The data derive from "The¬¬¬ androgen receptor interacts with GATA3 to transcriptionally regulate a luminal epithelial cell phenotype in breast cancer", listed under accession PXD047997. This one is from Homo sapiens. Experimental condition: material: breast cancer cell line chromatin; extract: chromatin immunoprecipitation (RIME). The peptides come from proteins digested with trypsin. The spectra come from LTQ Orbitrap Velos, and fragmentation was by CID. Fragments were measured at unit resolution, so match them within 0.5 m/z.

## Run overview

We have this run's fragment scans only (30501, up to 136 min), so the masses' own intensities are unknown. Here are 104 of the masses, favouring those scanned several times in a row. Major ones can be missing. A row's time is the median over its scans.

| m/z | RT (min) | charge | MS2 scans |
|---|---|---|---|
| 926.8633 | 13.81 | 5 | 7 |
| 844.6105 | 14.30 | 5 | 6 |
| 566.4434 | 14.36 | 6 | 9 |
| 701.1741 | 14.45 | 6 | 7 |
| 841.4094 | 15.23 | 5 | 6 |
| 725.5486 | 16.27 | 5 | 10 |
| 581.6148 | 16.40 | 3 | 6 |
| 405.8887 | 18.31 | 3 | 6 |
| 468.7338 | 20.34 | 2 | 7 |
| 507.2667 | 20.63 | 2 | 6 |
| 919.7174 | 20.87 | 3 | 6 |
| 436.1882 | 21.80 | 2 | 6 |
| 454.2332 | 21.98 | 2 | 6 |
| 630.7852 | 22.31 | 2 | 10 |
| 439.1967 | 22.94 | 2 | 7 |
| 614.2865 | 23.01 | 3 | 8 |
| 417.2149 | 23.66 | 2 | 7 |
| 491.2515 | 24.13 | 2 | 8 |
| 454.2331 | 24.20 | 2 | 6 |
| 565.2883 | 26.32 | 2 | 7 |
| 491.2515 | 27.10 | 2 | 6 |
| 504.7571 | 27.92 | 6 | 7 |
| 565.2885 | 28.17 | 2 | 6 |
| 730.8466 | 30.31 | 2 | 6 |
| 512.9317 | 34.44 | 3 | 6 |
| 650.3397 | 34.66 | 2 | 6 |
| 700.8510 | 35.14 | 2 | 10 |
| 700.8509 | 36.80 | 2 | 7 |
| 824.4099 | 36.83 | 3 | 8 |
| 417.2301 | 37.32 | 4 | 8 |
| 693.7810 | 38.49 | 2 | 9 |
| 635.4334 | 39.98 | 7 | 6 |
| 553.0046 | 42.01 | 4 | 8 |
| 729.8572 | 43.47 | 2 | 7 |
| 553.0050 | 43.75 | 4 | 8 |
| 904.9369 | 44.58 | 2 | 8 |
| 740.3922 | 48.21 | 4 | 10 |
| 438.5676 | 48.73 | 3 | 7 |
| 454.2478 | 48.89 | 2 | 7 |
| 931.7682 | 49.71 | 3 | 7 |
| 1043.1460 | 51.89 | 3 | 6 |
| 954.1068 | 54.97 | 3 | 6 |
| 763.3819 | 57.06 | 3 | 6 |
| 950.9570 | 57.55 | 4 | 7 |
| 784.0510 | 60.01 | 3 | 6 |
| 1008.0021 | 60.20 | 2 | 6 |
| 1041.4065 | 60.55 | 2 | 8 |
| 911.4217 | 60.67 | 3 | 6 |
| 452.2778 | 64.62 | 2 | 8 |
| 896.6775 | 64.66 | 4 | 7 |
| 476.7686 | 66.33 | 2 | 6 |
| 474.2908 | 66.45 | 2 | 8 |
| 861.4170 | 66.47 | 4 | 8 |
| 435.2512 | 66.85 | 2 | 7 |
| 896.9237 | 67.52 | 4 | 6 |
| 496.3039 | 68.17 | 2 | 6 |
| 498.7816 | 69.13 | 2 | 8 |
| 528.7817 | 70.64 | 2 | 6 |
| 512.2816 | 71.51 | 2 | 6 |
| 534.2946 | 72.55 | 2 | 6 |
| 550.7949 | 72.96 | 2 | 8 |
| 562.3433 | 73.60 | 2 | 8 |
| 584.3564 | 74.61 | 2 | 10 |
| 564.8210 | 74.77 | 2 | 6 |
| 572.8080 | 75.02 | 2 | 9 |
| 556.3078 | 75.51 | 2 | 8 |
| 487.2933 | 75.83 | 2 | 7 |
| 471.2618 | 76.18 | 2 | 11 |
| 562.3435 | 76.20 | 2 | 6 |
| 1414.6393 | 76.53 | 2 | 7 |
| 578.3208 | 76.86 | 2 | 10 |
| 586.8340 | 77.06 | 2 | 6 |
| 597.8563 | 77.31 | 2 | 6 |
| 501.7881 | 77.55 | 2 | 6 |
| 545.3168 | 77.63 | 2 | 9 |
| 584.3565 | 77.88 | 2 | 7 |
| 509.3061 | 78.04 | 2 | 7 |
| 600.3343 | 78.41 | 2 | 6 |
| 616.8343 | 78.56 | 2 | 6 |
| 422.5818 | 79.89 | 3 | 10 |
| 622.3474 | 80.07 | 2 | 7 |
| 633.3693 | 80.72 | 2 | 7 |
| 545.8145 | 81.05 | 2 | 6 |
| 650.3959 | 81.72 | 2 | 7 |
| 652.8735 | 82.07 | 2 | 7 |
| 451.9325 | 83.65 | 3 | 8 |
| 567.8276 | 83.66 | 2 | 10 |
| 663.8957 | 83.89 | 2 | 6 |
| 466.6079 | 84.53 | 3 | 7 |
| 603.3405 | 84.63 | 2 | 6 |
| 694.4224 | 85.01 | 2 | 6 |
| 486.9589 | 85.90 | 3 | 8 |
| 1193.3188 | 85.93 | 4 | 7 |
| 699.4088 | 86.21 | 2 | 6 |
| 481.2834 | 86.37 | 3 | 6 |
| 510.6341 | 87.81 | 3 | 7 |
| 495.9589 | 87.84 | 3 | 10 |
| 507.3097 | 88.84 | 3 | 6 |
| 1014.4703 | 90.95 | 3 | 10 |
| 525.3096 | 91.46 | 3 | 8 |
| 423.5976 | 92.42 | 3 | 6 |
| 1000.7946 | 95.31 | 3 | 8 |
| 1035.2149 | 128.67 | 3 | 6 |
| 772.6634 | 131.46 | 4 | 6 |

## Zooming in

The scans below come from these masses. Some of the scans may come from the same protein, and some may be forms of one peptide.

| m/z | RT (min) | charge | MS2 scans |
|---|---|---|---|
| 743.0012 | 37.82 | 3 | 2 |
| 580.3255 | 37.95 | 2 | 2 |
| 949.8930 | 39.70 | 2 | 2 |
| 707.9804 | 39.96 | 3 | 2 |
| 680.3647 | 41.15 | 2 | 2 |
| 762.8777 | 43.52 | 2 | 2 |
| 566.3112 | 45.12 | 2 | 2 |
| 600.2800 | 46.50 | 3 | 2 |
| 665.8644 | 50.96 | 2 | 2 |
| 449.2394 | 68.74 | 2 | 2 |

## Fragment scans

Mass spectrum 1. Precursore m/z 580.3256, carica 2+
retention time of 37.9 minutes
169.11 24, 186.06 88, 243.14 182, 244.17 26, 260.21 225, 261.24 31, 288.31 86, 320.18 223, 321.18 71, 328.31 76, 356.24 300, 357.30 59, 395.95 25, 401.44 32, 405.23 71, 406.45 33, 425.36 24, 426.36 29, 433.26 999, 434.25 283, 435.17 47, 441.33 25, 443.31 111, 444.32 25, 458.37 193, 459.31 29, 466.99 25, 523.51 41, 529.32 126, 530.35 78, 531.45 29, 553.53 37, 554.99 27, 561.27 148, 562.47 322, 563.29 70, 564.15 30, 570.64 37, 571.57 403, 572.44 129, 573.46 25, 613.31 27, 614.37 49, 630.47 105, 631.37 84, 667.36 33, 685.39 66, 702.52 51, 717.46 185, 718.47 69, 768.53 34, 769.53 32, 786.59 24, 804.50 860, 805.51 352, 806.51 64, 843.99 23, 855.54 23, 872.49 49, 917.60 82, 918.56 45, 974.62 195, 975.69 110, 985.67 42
Explained peaks: 169.11 b2-NH3 | 186.06 b2 | 243.14 b3 | 288.31 y2 | 328.31 a4 | 356.24 b4 | 357.30 b4 13C | 401.44 y3 | 425.36 b5-H2O | 426.36 b5-NH3 | 441.33 y4-NH3 | 443.31 b5 | 444.32 b5 13C | 458.37 y4 | 529.32 y5 | 530.35 b6 | 531.45 b6 13C | 571.57 precursor-H2O 2+ | 613.31 b7-H2O | 614.37 b7-NH3 | 630.47 y6 | 631.37 b7 | 685.39 b8-NH3 | 702.52 b8 | 717.46 y7 | 718.47 y7 13C | 786.59 y8-H2O | 804.50 y8 | 805.51 y8 13C | 855.54 b10-NH3 | 872.49 b10 | 917.60 y9 | 918.56 y9 13C | 974.62 y10 | 975.69 y10 13C | 985.67 b11
Call: NAGLSSTAGLLR 0.99
Protein: Transcription factor JunB (JUNB, P17275)

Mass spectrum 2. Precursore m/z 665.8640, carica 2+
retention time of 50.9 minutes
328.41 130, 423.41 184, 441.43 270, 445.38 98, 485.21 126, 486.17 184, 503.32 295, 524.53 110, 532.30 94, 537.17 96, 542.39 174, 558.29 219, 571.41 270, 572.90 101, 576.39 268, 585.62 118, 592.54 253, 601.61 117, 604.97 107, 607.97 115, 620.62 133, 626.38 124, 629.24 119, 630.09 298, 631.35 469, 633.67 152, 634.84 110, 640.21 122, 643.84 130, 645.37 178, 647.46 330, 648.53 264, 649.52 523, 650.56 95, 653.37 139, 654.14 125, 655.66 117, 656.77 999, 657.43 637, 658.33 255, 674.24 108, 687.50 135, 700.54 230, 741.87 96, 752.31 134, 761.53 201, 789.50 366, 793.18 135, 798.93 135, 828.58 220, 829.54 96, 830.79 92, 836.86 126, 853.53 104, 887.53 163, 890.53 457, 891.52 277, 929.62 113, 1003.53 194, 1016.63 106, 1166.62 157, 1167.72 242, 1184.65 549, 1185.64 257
Explained peaks: 328.41 b3 | 423.41 b4-H2O | 441.43 b4 | 503.32 y4 | 524.53 b5-H2O | 542.39 b5 | 631.35 y5 | 656.77 precursor-H2O 2+ | 700.54 b7 | 789.50 y7 | 828.58 b8 | 829.54 b8 13C | 890.53 y8 | 891.52 y8 13C | 1003.53 y9 | 1167.72 b11-NH3 | 1184.65 b11 | 1185.64 b11 13C
Call: IITITGTQDQIQ 0.99
Protein: Heterogeneous nuclear ribonucleoprotein K (HNRNPK, P61978)

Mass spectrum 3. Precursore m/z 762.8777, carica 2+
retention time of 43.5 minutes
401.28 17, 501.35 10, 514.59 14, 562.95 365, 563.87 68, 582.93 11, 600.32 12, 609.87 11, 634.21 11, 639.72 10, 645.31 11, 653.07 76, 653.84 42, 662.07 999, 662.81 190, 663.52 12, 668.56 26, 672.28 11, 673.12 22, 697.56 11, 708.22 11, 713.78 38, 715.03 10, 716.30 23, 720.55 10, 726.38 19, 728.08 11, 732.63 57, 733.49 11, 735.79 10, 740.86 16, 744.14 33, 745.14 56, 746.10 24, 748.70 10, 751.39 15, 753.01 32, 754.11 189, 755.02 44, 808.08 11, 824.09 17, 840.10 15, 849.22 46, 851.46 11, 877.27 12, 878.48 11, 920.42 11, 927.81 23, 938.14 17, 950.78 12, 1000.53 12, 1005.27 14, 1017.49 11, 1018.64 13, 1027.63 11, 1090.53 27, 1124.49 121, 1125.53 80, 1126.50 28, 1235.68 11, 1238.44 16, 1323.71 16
Explained peaks: 562.95 y9 2+ | 662.07 y11 2+ | 745.14 y5 | 746.10 y5 13C | 754.11 precursor-H2O 2+ | 1090.53 b10 | 1124.49 y9 | 1125.53 y9 13C
Call: TTPTPPGQYFYPR 0.45
Protein: Transcription factor JunB (JUNB, P17275), if the peptide is right

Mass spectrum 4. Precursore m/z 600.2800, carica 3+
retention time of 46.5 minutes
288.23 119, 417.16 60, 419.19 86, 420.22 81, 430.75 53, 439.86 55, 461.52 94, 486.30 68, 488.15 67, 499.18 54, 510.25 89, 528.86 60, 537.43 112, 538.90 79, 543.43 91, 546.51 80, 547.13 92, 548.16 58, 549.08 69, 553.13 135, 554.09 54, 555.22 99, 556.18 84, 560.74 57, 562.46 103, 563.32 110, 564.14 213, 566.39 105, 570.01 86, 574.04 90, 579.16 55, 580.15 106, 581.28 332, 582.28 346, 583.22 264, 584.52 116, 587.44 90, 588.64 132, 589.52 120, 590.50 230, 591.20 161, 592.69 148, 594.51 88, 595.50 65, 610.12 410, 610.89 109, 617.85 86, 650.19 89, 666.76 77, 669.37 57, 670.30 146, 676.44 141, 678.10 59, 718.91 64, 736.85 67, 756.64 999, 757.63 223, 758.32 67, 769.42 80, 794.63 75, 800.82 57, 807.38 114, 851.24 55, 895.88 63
Explained peaks: 288.23 b3 | 439.86 b9 2+ | 547.13 y4 | 562.46 b11 2+ | 563.32 b6-H2O | 566.39 y9 2+ | 581.28 b6 | 594.51 precursor-H2O 3+ | 610.12 y10 2+ | 676.44 y5 | 756.64 y13 2+ | 807.38 y6
Call: DATPPVSPINMEDQER 0.90
Protein: Transcription factor JunB (JUNB, P17275)

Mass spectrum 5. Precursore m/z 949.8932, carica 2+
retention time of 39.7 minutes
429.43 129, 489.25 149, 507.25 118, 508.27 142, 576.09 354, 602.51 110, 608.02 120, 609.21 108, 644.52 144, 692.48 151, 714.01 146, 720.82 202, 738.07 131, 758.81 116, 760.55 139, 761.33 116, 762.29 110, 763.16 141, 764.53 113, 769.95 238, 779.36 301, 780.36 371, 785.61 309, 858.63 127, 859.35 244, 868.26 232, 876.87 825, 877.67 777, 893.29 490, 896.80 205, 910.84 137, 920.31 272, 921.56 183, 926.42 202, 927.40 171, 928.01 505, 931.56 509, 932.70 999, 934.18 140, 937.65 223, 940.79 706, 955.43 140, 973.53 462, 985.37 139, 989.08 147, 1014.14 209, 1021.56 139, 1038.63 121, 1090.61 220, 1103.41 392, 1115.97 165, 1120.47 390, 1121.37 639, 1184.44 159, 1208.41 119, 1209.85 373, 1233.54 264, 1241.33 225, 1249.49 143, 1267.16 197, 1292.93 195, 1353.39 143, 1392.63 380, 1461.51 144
Explained peaks: 489.25 y6-H2O | 507.25 y6 | 779.36 y9 | 926.42 y10 | 940.79 precursor-H2O 2+ | 955.43 b12-H2O | 973.53 b12 | 1120.47 b13 | 1233.54 y13 | 1392.63 b16 | 1461.51 y17
Call: GPGPEGGGGGSYFSGQGSDTGA 0.90
Protein: Transcription factor JunB (JUNB, P17275)

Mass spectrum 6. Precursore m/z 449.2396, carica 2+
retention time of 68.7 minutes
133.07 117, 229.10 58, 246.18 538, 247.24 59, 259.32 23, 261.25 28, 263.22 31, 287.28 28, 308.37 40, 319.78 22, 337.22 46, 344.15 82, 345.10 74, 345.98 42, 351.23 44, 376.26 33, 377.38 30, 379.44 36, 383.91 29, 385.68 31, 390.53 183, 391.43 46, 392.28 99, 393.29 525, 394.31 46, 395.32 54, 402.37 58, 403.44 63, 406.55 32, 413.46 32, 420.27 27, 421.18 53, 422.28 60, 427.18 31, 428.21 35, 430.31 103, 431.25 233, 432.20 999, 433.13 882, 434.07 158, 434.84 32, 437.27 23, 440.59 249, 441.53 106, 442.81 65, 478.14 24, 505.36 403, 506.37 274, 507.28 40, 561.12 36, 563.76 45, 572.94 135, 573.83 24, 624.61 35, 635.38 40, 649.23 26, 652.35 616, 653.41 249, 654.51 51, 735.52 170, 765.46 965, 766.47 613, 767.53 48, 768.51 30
Explained peaks: 133.07 y1 | 246.18 y2 | 263.22 b2 | 376.26 y3-NH3 | 392.28 b3 | 393.29 y3 | 394.31 y3 13C | 440.59 precursor-H2O 2+ | 505.36 b4 | 506.37 y4 | 507.28 y4 13C | 635.38 y5 | 652.35 b5 | 653.41 b5 13C | 765.46 b6 | 766.47 b6 13C
Call: YVELFLN 0.95
Protein: Heterogeneous nuclear ribonucleoprotein H (HNRNPH1, P31943) (or a close relative)

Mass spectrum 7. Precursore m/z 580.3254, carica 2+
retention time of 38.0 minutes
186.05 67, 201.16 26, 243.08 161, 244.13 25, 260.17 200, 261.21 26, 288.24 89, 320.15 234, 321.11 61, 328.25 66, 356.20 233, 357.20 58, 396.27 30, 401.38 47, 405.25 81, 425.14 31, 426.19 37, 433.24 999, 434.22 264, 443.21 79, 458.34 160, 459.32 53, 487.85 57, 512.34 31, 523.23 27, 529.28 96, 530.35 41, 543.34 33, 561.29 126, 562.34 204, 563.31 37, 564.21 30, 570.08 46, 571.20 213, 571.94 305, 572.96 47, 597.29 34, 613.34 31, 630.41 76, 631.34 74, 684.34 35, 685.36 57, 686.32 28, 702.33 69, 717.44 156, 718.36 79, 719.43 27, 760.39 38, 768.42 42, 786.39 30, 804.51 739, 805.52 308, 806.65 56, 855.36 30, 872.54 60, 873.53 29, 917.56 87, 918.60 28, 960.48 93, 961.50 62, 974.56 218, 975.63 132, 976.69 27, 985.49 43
Same precursor as scan 1 and at about the same time. Shared peaks include that scan's y3, y4, y5, y6, y7, y8, y9 and y10.
Explained peaks: 186.05 b2 | 243.08 b3 | 288.24 y2 | 328.25 a4 | 356.20 b4 | 357.20 b4 13C | 401.38 y3 | 425.14 b5-H2O | 426.19 b5-NH3 | 443.21 b5 | 458.34 y4 | 487.85 y10 2+ | 529.28 y5 | 571.20 precursor-H2O 2+ | 630.41 y6 | 631.34 b7 | 684.34 b8-H2O | 685.36 b8-NH3 | 686.32 b8-NH3 13C | 702.33 b8 | 717.44 y7 | 718.36 y7 13C | 786.39 y8-H2O | 804.51 y8 | 805.52 y8 13C | 855.36 b10-NH3 | 872.54 b10 | 873.53 b10 13C | 917.56 y9 | 918.60 y9 13C | 974.56 y10 | 975.63 y10 13C | 985.49 b11
Call: NAGLSSTAGLLR 0.99
Protein: Transcription factor JunB (JUNB, P17275)

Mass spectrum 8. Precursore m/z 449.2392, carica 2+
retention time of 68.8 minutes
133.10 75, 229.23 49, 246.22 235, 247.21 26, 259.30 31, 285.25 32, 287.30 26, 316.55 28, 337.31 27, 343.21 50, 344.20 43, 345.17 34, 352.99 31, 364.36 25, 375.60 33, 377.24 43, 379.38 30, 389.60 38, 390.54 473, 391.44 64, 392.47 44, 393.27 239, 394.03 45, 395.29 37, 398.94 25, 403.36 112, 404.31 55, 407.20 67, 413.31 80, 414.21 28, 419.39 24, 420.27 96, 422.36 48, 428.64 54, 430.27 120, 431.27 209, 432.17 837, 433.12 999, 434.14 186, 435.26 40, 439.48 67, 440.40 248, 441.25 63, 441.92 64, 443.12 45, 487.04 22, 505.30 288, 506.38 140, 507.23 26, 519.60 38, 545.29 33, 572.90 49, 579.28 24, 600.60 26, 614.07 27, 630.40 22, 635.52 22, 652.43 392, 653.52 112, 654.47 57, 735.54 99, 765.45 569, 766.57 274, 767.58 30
Same precursor as scan 6 and at about the same time. Shared peaks include scan 6's b4, b5, b6, y1, y2, y3 and y4.
Explained peaks: 133.10 y1 | 246.22 y2 | 393.27 y3 | 440.40 precursor-H2O 2+ | 505.30 b4 | 506.38 y4 | 507.23 y4 13C | 652.43 b5 | 653.52 b5 13C | 765.45 b6 | 766.57 b6 13C
Call: YVELFLN 0.95
Protein: Heterogeneous nuclear ribonucleoprotein H (HNRNPH1, P31943) (or a close relative)

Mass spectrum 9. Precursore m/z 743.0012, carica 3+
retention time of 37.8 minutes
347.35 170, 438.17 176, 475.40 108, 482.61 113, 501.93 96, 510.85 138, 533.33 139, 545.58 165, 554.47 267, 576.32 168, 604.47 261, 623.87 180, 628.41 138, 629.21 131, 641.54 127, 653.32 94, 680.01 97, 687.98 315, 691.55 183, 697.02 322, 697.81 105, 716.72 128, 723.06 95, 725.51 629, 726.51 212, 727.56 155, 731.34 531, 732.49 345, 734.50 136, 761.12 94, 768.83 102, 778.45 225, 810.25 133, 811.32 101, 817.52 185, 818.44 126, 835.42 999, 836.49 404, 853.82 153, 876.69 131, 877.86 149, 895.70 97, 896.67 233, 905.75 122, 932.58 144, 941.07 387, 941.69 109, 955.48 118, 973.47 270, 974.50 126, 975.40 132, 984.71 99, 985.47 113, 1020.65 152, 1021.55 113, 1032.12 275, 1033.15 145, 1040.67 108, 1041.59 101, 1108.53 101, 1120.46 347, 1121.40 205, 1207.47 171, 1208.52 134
Compared with scan 5, the neutral mass is about 328.21 Da heavier. Recurring here: scan 5's b12 and b13. Shifted by that mass: that scan's y6 to 835.42 (y9 here).
Explained peaks: 347.35 y3 | 438.17 b5 | 475.40 y5 | 510.85 y11 2+ | 554.47 y12 2+ | 576.32 y6 | 604.47 b14 2+ | 623.87 b15-H2O 2+ | 687.98 b16-H2O 2+ | 697.02 b16 2+ | 725.51 b17 2+ | 768.83 b18 2+ | 778.45 y8 | 810.25 b11 or y17 2+ | 835.42 y9 | 836.49 y9 13C | 895.70 y20 2+ | 941.07 b22 2+ | 973.47 b12 | 974.50 b12 13C | 1032.12 b24-H2O 2+ | 1120.46 b13 | 1121.40 b13 13C | 1207.47 b14 | 1208.52 b14 13C
Call: GPGPEGGGGGSYFSGQGSDTGASLK 0.99
Protein: Transcription factor JunB (JUNB, P17275)

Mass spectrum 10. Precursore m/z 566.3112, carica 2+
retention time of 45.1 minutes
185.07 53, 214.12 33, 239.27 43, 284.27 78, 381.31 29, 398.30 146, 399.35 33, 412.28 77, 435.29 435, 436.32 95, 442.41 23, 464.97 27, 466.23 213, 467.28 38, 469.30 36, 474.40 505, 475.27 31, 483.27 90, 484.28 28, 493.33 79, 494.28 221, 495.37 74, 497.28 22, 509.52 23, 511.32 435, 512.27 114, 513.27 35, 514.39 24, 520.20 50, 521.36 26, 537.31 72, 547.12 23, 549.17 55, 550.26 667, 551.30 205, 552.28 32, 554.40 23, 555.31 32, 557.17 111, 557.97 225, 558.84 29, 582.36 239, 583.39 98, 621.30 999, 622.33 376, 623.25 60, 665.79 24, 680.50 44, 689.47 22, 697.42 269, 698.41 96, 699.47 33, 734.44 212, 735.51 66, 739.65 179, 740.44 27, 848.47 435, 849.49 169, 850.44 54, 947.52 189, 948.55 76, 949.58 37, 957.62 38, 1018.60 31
Explained peaks: 185.07 b2 | 284.27 b3 | 381.31 b4-NH3 | 398.30 b4 | 399.35 b4 13C | 435.29 y3 | 436.32 y3 13C | 474.40 y8 2+ | 493.33 b5-H2O | 494.28 b5-NH3 | 495.37 b5-NH3 13C | 511.32 b5 | 512.27 b5 13C | 550.26 y4 | 551.30 y4 13C | 554.40 a6 | 557.17 precursor-H2O 2+ | 582.36 b6 | 583.39 b6 13C | 621.30 y5 | 622.33 y5 13C | 697.42 b7 | 698.41 b7 13C | 734.44 y6 | 735.51 y6 13C | 848.47 y7 | 849.49 y7 13C | 947.52 y8 | 948.55 y8 13C | 957.62 b9 | 1018.60 y9
Call: LAVNLADPYR 0.99
Protein: Transcription factor JunB (JUNB, P17275)

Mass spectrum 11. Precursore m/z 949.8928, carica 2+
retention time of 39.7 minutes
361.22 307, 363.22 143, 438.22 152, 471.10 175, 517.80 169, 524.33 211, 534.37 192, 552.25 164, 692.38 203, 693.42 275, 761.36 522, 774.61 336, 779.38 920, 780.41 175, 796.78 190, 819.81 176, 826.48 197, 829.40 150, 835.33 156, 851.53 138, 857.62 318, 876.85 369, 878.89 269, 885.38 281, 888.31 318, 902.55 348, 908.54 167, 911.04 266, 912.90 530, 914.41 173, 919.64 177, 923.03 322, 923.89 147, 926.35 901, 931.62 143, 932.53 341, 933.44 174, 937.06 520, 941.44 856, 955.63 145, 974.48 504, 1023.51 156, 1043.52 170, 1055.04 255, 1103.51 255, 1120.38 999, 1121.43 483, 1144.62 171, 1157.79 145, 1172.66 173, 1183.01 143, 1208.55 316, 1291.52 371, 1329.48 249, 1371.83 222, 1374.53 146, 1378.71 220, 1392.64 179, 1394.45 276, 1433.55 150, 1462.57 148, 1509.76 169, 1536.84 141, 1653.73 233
Same precursor as scan 5 and at about the same time. Shared peaks include that scan's b13, b16, y9 and y10.
Explained peaks: 363.22 y4 | 438.22 b5 | 524.33 a7 | 534.37 b7-H2O | 552.25 b7 | 692.38 y8 | 779.38 y9 | 780.41 y9 13C | 926.35 y10 | 1120.38 b13 | 1121.43 b13 13C | 1329.48 y15-H2O | 1374.53 b16-H2O | 1392.64 b16 | 1536.84 b18
Call: GPGPEGGGGGSYFSGQGSDTGA 0.90
Protein: Transcription factor JunB (JUNB, P17275)

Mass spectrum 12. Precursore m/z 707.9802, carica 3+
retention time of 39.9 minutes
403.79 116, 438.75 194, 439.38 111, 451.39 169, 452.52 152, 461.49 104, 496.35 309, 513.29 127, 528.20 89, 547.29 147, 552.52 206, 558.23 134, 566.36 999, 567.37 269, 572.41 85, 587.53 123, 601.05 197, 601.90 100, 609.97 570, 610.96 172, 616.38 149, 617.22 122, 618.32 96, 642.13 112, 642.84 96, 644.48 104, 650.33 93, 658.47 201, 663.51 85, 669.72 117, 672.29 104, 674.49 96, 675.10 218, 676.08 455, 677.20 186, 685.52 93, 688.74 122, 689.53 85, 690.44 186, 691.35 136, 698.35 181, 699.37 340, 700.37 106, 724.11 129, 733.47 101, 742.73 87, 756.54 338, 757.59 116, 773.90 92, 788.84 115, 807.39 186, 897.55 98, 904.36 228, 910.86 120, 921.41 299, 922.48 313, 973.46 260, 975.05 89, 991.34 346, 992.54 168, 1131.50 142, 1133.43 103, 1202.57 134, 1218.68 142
Relative to scan 4, this peptide measures about 323.10 Da heavier. Shared peaks include that scan's y4, y5, y9 2+, y10 2+ and y13 2+. Shifted by that mass: scan 4's b6 to 904.36 (b8 here).
Explained peaks: 496.35 b9 2+ | 547.29 y4 | 552.52 b11-H3PO4 2+ | 566.36 y9 2+ | 609.97 y10 2+ | 658.47 b12 2+ | 676.08 y5 | 677.20 y5 13C | 756.54 y13 2+ | 904.36 b8 | 921.41 y7 | 991.34 b9 | 992.54 b9 13C | 1131.50 y9
Call: S(+79.97)RDATPPVSPINMEDQER 0.60; or SRDAT(+79.97)PPVSPINMEDQER 0.20
Protein: Transcription factor JunB (JUNB, P17275), if the peptide is right

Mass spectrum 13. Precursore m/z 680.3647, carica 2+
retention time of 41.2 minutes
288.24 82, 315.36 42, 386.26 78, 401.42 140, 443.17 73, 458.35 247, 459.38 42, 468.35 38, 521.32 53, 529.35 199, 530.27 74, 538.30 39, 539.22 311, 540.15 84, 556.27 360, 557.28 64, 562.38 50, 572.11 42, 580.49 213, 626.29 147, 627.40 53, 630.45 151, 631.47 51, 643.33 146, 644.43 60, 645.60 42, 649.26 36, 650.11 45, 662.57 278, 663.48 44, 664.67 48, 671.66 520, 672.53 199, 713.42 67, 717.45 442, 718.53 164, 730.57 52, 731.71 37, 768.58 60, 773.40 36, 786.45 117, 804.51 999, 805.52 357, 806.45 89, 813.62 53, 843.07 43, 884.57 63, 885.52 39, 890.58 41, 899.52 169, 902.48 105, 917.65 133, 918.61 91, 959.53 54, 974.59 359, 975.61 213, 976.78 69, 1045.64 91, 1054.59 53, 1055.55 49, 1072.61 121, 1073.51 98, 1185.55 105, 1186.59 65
Against scan 1, this peptide measures about 200.08 Da heavier. Shared peaks include that scan's y3, y4, y5, y6, y7, y8, y9 and y10. Shifted by that mass: that scan's b2 to 386.26 (b4 here), b3 to 443.17 (b5 here), b4 to 556.27 (b6 here), b5 to 643.33 (b7 here), b8 to 902.48 (b10 here).
Explained peaks: 288.24 y2 | 386.26 b4 | 401.42 y3 | 443.17 b5 | 458.35 y4 | 529.35 y5 | 530.27 y5 13C | 538.30 b6-H2O | 539.22 b6-NH3 | 540.15 b6-NH3 13C | 556.27 b6 | 557.28 b6 13C | 580.49 y12 2+ | 626.29 b7-NH3 | 627.40 b7-NH3 13C | 630.45 y6 | 631.47 y6 13C | 643.33 b7 | 644.43 b7 13C | 671.66 precursor-H2O 2+ | 713.42 b8-NH3 | 717.45 y7 | 718.53 y7 13C | 786.45 y8-H2O | 804.51 y8 | 805.52 y8 13C | 884.57 b10-H2O | 899.52 y9-H2O | 902.48 b10 | 917.65 y9 | 918.61 y9 13C | 959.53 b11 | 974.59 y10 | 975.61 y10 13C | 1045.64 y11 | 1054.59 b12-H2O | 1072.61 b12 | 1073.51 b12 13C | 1185.55 b13 | 1186.59 b13 13C
Call: AENAGLSSTAGLLR 0.99
Protein: Transcription factor JunB (JUNB, P17275)

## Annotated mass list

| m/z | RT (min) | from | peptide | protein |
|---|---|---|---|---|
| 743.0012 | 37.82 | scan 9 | GPGPEGGGGGSYFSGQGSDTGASLK | JUNB |
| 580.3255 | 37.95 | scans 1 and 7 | NAGLSSTAGLLR | JUNB |
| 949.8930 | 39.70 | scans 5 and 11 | GPGPEGGGGGSYFSGQGSDTGA | JUNB |
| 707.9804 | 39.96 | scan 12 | S(+79.97)RDATPPVSPINMEDQER (uncertain) | JUNB, if the peptide is right |
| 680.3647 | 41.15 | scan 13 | AENAGLSSTAGLLR | JUNB |
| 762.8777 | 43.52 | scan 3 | TTPTPPGQYFYPR (only a guess) | JUNB, if the peptide is right |
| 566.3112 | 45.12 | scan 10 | LAVNLADPYR | JUNB |
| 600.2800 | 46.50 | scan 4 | DATPPVSPINMEDQER | JUNB |
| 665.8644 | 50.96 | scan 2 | IITITGTQDQIQ | HNRNPK |
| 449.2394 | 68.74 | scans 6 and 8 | YVELFLN | HNRNPH1 (or a close relative) |

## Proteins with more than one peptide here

- Scans 1, 4, 5, 7, 9, 10, 11 and 13: 6 peptides of Transcription factor JunB (JUNB, P17275). These scans cover residues 39-48, 57-81, 253-268 and 305-318 of its 347 residues. Scans 3 and 12 may belong here too.